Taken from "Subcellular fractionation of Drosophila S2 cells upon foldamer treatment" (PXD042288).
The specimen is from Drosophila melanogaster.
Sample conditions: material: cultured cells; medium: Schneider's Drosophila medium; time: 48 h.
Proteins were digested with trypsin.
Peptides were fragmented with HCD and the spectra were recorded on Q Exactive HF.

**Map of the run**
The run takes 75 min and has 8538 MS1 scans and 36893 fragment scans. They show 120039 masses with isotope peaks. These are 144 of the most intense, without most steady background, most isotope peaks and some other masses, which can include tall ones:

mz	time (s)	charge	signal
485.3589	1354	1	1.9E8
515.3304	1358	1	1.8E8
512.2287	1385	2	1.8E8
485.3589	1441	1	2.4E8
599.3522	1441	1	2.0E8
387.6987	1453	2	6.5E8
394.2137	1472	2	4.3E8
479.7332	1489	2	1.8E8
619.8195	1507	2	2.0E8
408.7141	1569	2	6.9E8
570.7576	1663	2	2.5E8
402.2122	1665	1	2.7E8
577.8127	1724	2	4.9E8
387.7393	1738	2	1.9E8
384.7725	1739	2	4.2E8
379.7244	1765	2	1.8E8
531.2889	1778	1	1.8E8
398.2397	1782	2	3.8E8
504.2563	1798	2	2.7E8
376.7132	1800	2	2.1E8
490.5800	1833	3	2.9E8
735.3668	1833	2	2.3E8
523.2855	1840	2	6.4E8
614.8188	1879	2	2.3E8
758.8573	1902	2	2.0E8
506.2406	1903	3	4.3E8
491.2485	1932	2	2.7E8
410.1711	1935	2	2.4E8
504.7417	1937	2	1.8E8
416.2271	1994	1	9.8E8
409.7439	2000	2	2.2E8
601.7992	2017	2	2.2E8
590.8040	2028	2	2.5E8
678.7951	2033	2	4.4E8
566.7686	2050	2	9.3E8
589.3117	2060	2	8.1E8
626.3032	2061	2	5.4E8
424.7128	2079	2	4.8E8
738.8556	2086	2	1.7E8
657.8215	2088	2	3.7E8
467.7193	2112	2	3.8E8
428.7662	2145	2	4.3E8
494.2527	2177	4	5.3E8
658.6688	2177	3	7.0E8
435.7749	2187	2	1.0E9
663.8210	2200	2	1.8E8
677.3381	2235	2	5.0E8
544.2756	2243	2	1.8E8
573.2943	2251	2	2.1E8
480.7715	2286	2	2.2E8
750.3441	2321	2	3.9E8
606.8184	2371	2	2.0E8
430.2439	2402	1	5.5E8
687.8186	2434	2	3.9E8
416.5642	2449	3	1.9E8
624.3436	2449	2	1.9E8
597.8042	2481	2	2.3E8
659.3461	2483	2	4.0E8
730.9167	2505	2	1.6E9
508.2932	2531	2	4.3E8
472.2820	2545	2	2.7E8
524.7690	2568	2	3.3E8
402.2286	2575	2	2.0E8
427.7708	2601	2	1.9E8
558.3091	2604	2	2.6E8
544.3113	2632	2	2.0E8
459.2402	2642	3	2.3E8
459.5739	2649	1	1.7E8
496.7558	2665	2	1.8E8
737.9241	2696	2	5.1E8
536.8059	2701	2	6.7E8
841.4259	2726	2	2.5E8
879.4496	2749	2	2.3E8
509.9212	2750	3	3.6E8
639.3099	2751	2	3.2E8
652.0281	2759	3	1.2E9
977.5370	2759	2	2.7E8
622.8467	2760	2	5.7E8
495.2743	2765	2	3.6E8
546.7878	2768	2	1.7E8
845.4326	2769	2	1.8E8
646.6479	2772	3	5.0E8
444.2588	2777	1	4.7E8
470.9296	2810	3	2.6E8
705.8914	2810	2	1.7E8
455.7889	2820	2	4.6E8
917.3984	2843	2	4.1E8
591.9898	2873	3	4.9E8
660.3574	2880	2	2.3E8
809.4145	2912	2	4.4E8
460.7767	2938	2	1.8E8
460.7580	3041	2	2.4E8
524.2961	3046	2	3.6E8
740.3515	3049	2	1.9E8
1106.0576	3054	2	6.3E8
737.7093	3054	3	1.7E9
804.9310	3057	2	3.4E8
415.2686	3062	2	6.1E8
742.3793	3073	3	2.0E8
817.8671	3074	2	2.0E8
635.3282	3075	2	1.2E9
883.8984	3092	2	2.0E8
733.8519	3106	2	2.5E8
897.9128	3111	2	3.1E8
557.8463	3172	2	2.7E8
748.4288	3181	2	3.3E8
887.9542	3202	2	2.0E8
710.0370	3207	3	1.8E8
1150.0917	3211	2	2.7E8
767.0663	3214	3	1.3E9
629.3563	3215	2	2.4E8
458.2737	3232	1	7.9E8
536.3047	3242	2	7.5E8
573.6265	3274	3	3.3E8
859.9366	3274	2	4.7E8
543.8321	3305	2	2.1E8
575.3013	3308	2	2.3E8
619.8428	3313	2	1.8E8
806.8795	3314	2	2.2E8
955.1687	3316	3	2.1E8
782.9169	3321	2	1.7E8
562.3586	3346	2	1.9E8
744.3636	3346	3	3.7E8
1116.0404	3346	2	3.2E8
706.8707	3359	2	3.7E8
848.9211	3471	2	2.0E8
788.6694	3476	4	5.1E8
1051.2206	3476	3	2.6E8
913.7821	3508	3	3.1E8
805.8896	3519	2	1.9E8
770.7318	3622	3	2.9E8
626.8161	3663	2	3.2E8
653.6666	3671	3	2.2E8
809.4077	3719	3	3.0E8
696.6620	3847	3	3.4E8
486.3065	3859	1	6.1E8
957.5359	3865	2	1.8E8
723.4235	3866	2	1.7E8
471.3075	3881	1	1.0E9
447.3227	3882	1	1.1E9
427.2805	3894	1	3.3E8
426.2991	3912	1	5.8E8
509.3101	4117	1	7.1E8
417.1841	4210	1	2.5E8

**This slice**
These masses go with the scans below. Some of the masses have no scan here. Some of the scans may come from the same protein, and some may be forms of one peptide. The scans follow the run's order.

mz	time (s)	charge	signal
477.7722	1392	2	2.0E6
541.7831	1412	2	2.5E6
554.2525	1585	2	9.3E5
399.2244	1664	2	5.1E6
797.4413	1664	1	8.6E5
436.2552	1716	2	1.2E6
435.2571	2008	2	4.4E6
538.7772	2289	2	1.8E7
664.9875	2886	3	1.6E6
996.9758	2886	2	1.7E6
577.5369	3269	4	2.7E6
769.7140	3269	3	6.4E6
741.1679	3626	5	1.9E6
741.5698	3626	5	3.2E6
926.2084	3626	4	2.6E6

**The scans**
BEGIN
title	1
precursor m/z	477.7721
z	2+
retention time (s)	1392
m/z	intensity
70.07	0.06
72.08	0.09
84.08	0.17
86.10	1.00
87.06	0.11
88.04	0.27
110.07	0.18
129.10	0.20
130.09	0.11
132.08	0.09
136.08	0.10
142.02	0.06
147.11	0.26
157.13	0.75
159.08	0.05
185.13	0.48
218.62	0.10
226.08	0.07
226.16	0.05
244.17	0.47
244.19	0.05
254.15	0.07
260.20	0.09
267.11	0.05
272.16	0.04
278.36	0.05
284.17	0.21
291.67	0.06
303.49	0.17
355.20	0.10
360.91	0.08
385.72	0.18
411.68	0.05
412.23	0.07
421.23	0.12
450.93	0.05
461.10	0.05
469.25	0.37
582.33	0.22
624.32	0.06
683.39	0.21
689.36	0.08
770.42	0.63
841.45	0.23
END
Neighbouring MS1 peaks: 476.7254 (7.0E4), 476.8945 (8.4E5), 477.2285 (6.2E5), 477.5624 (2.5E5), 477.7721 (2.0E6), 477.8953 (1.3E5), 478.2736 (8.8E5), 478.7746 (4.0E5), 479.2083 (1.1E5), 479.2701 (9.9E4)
Call: LASTLGQHK, 0.99
Source protein: F-box-like/WD repeat-containing protein ebi (ebi, Q95RJ9)
Marked peaks: y1 = 147.11, y2 = 284.17, y3 = 412.23, y4 = 469.25, y5 = 582.33, y5^2 = 291.67, y6 = 683.39, y7 = 770.42, y7^2 = 385.72, y8 = 841.45, y8^2 = 421.23, b2 = 185.13, b3 = 272.16, y1-H2O = 129.10, y1-NH3 = 130.09, b3-H2O = 254.15, b4-H2O = 355.20, a2 = 157.13, a3 = 244.17, AS internal = 159.08, immonium K-NH3 = 84.08, immonium L/I = 86.10, immonium H = 110.07

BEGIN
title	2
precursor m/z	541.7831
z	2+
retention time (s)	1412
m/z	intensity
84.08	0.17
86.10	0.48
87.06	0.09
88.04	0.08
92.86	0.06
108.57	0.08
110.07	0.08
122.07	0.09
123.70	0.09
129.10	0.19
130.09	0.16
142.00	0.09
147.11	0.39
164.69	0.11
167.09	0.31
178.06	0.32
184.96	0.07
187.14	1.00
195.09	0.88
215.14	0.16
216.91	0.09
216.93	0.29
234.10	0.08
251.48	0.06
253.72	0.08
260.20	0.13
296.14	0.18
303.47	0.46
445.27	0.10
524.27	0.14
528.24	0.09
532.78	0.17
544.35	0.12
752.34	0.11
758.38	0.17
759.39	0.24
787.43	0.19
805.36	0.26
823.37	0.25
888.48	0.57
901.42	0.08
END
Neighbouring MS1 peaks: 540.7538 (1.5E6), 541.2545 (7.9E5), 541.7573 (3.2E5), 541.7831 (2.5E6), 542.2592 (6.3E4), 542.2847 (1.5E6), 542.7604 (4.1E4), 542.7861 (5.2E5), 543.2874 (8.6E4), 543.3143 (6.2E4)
Call: GHTNEVNAIK, 0.99
Source protein: F-box-like/WD repeat-containing protein ebi (ebi, Q95RJ9)
Marked peaks: y1 = 147.11, y2 = 260.20, y4 = 445.27, y5 = 544.35, y7 = 787.43, y8 = 888.48, b2 = 195.09, b3 = 296.14, b8 = 823.37, y1-H2O = 129.10, y1-NH3 = 130.09, b8-H2O = 805.36, a2 = 167.09, precursor-H2O^2 = 532.78, immonium K-NH3 = 84.08, immonium L/I = 86.10, immonium N = 87.06, immonium H = 110.07

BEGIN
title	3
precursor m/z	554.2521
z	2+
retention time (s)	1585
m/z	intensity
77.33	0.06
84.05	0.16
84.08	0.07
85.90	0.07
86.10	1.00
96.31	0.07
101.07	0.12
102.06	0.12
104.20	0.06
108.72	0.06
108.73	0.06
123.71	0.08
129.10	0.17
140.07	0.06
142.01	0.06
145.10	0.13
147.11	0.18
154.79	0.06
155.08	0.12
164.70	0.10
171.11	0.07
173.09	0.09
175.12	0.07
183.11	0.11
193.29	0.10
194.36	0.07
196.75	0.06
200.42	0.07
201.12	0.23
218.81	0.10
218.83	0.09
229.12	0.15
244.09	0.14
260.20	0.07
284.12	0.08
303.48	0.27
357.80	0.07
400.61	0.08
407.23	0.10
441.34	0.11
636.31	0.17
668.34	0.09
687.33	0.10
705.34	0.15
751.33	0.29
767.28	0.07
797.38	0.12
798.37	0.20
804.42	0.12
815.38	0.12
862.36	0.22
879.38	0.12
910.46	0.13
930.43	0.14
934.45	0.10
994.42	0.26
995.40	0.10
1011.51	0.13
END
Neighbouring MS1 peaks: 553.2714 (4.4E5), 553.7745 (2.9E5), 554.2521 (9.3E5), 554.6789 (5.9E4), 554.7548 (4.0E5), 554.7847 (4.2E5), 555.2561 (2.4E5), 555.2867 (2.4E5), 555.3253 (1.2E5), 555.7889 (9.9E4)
Call: LDQDNDM[Oxidation]LK, 0.99
Source protein: Grasp65 (Grasp65, Q9VW57)
Marked peaks: y1 = 147.11, y2 = 260.20, y3 = 407.23, y5 = 636.31, y6 = 751.33, y7 = 879.38, y8 = 994.42, b2 = 229.12, y1-H2O = 129.10, y6-CH4SO = 687.33, y7-NH3 = 862.36, a2 = 201.12, immonium Q-NH3 = 84.05, immonium K-NH3 = 84.08, immonium L/I = 86.10, immonium Q = 101.07

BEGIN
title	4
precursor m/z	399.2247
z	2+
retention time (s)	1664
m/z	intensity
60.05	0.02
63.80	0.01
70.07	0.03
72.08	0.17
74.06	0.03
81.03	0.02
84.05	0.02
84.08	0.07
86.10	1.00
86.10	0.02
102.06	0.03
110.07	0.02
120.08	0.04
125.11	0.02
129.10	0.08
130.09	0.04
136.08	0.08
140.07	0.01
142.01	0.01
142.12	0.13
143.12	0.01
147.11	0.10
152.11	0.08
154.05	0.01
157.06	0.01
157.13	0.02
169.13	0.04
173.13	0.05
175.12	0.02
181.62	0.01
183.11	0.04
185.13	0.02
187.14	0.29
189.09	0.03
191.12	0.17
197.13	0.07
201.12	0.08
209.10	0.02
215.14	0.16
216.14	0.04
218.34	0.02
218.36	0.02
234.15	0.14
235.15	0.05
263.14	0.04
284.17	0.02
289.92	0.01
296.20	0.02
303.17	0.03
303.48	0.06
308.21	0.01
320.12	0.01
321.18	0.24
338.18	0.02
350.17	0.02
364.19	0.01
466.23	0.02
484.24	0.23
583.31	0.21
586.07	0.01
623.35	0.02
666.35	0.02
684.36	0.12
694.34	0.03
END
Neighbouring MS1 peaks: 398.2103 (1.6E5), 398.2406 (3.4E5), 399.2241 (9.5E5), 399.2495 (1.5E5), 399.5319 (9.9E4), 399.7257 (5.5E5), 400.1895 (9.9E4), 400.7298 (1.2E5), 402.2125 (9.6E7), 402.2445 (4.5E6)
Call: LTVYSSK, 0.99
Source protein: Grasp65 (Grasp65, Q9VW57)
Marked peaks: y1 = 147.11, y2 = 234.15, y3 = 321.18, y4 = 484.24, y5 = 583.31, y6 = 684.36, b2 = 215.14, y1-H2O = 129.10, y1-NH3 = 130.09, y2-H2O = 216.14, y3-H2O = 303.17, y4-H2O = 466.23, y6-H2O = 666.35, b2-H2O = 197.13, b3-H2O = 296.20, a2 = 187.14, TV-CO internal = 173.13, TV-H2O internal = 183.11, TV internal = 201.12, VY-CO internal = 235.15, VY internal = 263.14, VYS internal = 350.17, TVY internal = 364.19, immonium S = 60.05, immonium V = 72.08, immonium T = 74.06, immonium K-NH3 = 84.08, immonium L/I = 86.10, immonium Y = 136.08

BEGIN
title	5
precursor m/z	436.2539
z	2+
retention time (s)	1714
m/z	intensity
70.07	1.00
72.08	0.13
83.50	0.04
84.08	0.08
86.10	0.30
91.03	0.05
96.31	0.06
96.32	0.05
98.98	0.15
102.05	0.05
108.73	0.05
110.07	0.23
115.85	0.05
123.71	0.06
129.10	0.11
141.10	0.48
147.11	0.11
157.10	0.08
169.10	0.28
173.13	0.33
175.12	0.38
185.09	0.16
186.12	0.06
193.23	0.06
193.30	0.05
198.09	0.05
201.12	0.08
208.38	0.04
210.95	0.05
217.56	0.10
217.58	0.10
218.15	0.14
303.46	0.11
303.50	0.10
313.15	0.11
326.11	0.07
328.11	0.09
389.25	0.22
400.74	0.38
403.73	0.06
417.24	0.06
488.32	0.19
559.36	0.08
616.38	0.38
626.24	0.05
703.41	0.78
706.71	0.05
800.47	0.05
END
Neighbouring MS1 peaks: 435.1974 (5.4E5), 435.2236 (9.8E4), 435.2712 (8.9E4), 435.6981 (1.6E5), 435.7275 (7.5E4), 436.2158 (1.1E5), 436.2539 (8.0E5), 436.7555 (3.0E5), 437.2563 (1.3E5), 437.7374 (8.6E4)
Call: APSGAVTIR, 0.99
Source protein: F-box-like/WD repeat-containing protein ebi (ebi, Q95RJ9)
Marked peaks: y1 = 175.12, y3 = 389.25, y4 = 488.32, y5 = 559.36, y6 = 616.38, y7 = 703.41, y8 = 800.47, y8^2 = 400.74, b2 = 169.10, b4 = 313.15, a2 = 141.10, PS-CO internal = 157.10, VT-CO internal = 173.13, PS internal = 185.09, VT internal = 201.12, immonium P = 70.07, immonium V = 72.08, immonium L/I = 86.10

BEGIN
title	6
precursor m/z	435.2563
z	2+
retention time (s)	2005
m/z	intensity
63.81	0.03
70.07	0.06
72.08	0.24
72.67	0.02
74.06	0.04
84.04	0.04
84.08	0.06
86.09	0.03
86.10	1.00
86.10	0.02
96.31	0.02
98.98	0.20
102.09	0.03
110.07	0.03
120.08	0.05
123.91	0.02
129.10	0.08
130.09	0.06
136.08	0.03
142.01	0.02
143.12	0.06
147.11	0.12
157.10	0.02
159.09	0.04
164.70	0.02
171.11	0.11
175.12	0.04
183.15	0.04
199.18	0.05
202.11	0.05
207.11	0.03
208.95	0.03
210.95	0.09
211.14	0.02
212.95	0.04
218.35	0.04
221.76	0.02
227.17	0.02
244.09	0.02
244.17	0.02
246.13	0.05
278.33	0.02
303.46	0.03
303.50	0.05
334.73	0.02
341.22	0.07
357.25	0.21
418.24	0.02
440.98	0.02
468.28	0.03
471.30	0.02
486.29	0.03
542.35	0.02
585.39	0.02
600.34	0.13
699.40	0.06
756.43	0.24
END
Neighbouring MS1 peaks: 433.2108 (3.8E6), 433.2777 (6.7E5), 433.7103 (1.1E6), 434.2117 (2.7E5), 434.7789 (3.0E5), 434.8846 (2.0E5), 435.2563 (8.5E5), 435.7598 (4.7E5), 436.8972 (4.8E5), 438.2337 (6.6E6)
Call: LGVNEPIK, 0.90
Source protein: F-box-like/WD repeat-containing protein ebi (ebi, Q95RJ9)
Marked peaks: y1 = 147.11, y3 = 357.25, y4 = 486.29, y5 = 600.34, y6 = 699.40, y7 = 756.43, b2 = 171.11, y1-H2O = 129.10, y1-NH3 = 130.09, y4-H2O = 468.28, a2 = 143.12, GV internal = 157.10, PI-CO internal = 183.15, PI internal = 211.14, NE internal = 244.09, immonium P = 70.07, immonium V = 72.08, immonium E-H2O = 84.04, immonium K-NH3 = 84.08, immonium L/I = 86.10

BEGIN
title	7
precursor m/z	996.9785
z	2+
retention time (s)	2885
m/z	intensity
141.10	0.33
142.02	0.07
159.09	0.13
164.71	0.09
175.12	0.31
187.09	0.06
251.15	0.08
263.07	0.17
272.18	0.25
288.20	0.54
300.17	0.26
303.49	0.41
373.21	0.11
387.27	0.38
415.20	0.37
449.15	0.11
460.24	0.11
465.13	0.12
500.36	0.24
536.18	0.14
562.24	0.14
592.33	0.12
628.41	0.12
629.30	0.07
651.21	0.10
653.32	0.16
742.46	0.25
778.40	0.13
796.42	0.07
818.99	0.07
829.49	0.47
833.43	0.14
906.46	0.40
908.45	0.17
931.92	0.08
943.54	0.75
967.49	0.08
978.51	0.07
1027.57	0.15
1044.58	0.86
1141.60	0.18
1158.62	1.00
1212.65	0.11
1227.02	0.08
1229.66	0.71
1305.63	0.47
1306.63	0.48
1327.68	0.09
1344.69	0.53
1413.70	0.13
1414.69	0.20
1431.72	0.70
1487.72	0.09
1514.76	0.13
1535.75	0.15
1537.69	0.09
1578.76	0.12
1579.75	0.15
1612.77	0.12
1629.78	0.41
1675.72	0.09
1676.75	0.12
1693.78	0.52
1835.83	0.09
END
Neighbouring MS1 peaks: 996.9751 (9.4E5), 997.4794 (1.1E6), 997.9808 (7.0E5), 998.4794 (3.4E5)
Call: IWDM[Oxidation]SDANTNSNQLVLR, 0.99
Source protein: F-box-like/WD repeat-containing protein ebi (ebi, Q95RJ9)
Marked peaks: y1 = 175.12, y2 = 288.20, y3 = 387.27, y4 = 500.36, y5 = 628.41, y6 = 742.46, y7 = 829.49, y8 = 943.54, y9 = 1044.58, y10 = 1158.62, y11 = 1229.66, y12 = 1344.69, y13 = 1431.72, y14 = 1578.76, y15 = 1693.78, b2 = 300.17, b3 = 415.20, b4 = 562.24, y9-NH3 = 1027.57, y10-NH3 = 1141.60, y11-NH3 = 1212.65, y13-H2O = 1413.70, y13-NH3 = 1414.69, y14-CH4SO = 1514.76, y15-CH4SO = 1629.78, y15-NH3 = 1676.75, y16-NH3^2 = 931.92, a2 = 272.18, DM[Oxidation] internal = 263.07, WDM[Oxidation] internal = 449.15, DM[Oxidation]SD internal = 465.13, immonium W = 159.09, y14 13C = 1579.75

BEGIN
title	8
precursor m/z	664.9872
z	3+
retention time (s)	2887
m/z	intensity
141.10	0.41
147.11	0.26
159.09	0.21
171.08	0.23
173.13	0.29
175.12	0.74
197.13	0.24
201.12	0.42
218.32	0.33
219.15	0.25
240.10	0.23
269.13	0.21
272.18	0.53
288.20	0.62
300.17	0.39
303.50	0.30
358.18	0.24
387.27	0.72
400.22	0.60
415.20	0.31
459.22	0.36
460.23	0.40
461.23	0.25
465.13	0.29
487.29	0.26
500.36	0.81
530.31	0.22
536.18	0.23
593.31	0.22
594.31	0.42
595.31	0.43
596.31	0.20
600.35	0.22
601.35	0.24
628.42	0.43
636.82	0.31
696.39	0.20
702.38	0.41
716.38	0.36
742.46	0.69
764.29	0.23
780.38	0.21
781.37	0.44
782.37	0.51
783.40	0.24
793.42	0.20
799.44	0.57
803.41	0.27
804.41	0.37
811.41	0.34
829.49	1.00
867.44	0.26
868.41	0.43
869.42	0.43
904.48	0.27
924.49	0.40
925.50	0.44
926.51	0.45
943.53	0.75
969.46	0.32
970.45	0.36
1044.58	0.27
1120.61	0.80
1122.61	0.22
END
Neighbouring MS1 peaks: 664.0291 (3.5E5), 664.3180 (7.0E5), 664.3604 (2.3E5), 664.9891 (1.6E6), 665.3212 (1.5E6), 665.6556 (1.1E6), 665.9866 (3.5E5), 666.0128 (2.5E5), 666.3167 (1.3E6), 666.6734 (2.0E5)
The same neutral mass as scan 7, in a different charge state and at about the same time. Recurring here: scan 7's y2, y3, y4, y5, y6, y7, y8 and y9.
Call: IWDM[Oxidation]SDANTNSNQLVLR, 0.99
Source protein: F-box-like/WD repeat-containing protein ebi (ebi, Q95RJ9)
Marked peaks: y1 = 175.12, y2 = 288.20, y3 = 387.27, y4 = 500.36, y5 = 628.42, y6 = 742.46, y7 = 829.49, y8 = 943.53, y9 = 1044.58, b2 = 300.17, b3 = 415.20, b6 = 764.29, y8-NH3 = 926.51, y14-NH3^2 = 781.37, a2 = 272.18, DM[Oxidation]SD internal = 465.13, immonium W = 159.09

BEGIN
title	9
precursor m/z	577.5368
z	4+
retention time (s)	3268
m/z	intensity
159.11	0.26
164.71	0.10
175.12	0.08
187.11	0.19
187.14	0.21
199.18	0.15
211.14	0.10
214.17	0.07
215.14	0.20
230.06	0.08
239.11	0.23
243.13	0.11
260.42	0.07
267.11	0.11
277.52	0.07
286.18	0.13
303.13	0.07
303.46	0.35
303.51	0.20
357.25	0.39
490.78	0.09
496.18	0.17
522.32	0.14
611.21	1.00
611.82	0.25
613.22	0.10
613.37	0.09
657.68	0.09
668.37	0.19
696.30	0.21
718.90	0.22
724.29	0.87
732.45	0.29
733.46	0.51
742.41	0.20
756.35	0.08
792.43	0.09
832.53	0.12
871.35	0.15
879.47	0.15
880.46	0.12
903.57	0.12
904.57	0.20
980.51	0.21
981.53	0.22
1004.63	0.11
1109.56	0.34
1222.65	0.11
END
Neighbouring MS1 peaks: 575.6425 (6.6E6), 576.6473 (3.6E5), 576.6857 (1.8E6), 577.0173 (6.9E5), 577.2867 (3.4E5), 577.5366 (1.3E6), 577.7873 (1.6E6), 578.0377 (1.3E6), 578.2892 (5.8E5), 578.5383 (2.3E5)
Call: HENDDLFTLIETHEQQPLK, 0.99
Source protein: Grasp65 (Grasp65, Q9VW57)
Marked peaks: y3 = 357.25, y5 = 613.37, y6 = 742.41, y7 = 879.47, y8 = 980.51, y9 = 1109.56, y10 = 1222.65, y10^2 = 611.82, y11^2 = 668.37, y12^2 = 718.90, y13^2 = 792.43, b2 = 267.11, b4 = 496.18, b5 = 611.21, b6 = 724.29, b7 = 871.35, a2 = 239.11, a6 = 696.30, TL-CO internal = 187.14, PL internal = 211.14, TL internal = 215.14, IE internal = 243.13

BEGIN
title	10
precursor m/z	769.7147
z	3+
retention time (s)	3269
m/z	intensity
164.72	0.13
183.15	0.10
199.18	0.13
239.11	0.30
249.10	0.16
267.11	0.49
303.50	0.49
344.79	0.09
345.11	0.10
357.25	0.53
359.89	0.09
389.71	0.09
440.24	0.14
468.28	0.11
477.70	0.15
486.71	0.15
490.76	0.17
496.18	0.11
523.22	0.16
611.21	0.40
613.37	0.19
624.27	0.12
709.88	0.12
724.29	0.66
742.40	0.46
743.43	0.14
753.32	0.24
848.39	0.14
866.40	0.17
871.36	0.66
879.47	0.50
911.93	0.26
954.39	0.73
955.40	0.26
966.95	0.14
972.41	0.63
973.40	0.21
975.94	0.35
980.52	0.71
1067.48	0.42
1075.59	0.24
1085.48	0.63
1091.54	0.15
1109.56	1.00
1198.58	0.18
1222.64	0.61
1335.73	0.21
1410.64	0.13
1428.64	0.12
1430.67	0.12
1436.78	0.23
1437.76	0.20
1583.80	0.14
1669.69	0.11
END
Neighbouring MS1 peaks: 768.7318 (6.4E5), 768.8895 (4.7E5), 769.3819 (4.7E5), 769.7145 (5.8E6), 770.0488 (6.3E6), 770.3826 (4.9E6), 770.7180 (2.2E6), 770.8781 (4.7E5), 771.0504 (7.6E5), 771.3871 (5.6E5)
Same neutral mass as scan 9, at another charge and at about the same time. Shared peaks include that scan's b7, y3, y5, y6, y7, y8, y9 and y10.
Call: HENDDLFTLIETHEQQPLK, 0.99
Source protein: Grasp65 (Grasp65, Q9VW57)
Marked peaks: y3 = 357.25, y5 = 613.37, y6 = 742.40, y7 = 879.47, y7^2 = 440.24, y8 = 980.52, y8^2 = 490.76, y9 = 1109.56, y10 = 1222.64, y11 = 1335.73, y12 = 1436.78, b2 = 267.11, b4 = 496.18, b5 = 611.21, b6 = 724.29, b7 = 871.36, b8 = 972.41, b8^2 = 486.71, b9 = 1085.48, b10 = 1198.58, b15^2 = 911.93, b16^2 = 975.94, y4-NH3 = 468.28, y9-H2O = 1091.54, y12-H2O^2 = 709.88, b2-H2O = 249.10, b8-H2O = 954.39, b8-H2O^2 = 477.70, b9-H2O = 1067.48, b12-H2O = 1410.64, b16-H2O^2 = 966.95, a2 = 239.11, NDD internal = 345.11, HEQQ internal = 523.22

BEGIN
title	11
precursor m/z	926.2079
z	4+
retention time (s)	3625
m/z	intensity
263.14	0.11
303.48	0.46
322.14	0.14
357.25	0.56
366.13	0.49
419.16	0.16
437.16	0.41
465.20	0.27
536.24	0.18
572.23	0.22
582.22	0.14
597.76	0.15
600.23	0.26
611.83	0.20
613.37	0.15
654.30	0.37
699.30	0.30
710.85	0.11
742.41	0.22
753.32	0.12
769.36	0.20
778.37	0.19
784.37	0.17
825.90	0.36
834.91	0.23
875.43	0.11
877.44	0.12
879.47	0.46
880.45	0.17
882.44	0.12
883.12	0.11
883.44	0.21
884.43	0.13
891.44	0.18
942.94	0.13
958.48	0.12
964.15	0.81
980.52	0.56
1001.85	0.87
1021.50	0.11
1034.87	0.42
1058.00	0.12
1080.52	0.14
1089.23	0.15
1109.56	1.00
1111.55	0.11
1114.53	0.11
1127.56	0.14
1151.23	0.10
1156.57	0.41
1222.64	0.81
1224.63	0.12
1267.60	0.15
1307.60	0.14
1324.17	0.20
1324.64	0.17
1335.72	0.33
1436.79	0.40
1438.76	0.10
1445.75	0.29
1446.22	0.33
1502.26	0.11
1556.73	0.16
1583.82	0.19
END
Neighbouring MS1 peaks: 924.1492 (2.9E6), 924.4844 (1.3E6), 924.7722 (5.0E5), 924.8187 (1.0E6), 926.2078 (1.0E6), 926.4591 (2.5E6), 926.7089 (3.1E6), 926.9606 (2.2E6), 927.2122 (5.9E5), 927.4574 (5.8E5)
Compared with scan 10, this peptide measures about 1394.68 Da heavier. The peaks in common include scan 10's y5, y6, y7, y8, y9, y10, y11 and y12.
Call: AYSDYVIGADAIRHENDDLFTLIETHEQQPLK, 0.99
Source protein: Grasp65 (Grasp65, Q9VW57)
Marked peaks: y3 = 357.25, y5 = 613.37, y6 = 742.41, y7 = 879.47, y8 = 980.52, y9 = 1109.56, y10 = 1222.64, y10^2 = 611.83, y11 = 1335.72, y12 = 1436.79, y13 = 1583.82, y22^2 = 1324.17, y22^3 = 883.12, y25^3 = 964.15, y26^2 = 1502.26, y26^3 = 1001.85, y27^3 = 1034.87, y28^3 = 1089.23, y29^3 = 1127.56, y30^3 = 1156.57, b3 = 322.14, b4 = 437.16, b5 = 600.23, b6 = 699.30, b4-H2O = 419.16, b5-H2O = 582.22, a5 = 572.23, YV internal = 263.14, YSD internal = 366.13, SDYV internal = 465.20

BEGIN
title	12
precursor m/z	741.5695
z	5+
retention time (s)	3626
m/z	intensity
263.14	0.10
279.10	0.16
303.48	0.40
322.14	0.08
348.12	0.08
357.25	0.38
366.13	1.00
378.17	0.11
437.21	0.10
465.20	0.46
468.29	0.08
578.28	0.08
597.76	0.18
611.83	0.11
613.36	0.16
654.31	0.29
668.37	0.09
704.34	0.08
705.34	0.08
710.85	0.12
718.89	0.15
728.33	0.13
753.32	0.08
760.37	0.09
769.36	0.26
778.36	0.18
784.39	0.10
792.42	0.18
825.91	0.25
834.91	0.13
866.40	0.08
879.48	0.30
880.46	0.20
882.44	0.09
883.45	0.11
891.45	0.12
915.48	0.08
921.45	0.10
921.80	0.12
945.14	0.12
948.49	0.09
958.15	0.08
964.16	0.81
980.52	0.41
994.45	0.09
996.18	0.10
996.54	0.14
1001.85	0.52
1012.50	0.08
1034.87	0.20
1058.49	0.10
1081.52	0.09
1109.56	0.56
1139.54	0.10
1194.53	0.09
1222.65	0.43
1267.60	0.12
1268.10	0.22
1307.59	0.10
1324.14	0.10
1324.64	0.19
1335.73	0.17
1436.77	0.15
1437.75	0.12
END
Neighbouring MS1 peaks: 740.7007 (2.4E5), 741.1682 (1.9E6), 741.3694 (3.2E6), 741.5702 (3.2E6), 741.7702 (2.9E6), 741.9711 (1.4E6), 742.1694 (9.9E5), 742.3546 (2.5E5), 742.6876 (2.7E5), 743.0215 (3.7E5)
Call: AYSDYVIGADAIRHENDDLFTLIETHEQQPLK as its M+2 isotope, 0.85
Source protein: Grasp65 (Grasp65, Q9VW57)
Marked peaks: y3 = 357.25, y5 = 613.36, y7 = 879.48, y8 = 980.52, y9 = 1109.56, y10 = 1222.65, y10^2 = 611.83, y11 = 1335.73, y11^2 = 668.37, y12 = 1436.77, y12^2 = 718.89, y13^2 = 792.42, y23^3 = 921.45, y24^3 = 945.14, y25^3 = 964.16, y26^3 = 1001.85, y27^3 = 1034.87, b3 = 322.14, y4-NH3 = 468.29, y17-NH3^2 = 1012.50, b18-H2O^2 = 994.45, YV internal = 263.14, DY internal = 279.10, YSD-H2O internal = 348.12, YSD internal = 366.13, DYV internal = 378.17, SDYV internal = 465.20

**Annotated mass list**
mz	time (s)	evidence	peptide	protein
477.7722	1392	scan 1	LASTLGQHK	ebi
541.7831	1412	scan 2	GHTNEVNAIK	ebi
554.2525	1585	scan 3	LDQDNDM[Oxidation]LK	Grasp65
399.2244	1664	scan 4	LTVYSSK	Grasp65
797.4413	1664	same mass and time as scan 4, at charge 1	LTVYSSK	Grasp65
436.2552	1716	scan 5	APSGAVTIR	ebi
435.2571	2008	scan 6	LGVNEPIK	ebi
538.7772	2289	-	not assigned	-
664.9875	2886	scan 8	IWDM[Oxidation]SDANTNSNQLVLR	ebi
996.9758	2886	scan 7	IWDM[Oxidation]SDANTNSNQLVLR	ebi
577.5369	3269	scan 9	HENDDLFTLIETHEQQPLK	Grasp65
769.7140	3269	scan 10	HENDDLFTLIETHEQQPLK	Grasp65
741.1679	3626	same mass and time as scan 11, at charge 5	AYSDYVIGADAIRHENDDLFTLIETHEQQPLK	Grasp65
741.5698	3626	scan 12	AYSDYVIGADAIRHENDDLFTLIETHEQQPLK as its M+2 isotope	Grasp65
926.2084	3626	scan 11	AYSDYVIGADAIRHENDDLFTLIETHEQQPLK	Grasp65

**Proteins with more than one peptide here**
- Scans 1, 2, 5, 6, 7 and 8: 5 peptides of F-box-like/WD repeat-containing protein ebi (ebi, Q95RJ9). These scans cover residues 286-294, 381-397, 443-451, 521-528 and 532-541 of its 700 residues.
- Scans 3, 4, 9, 10, 11 and 12: 4 peptides of Grasp65 (Grasp65, Q9VW57). These scans cover residues 48-56, 69-75 and 131-162 of its 460 residues.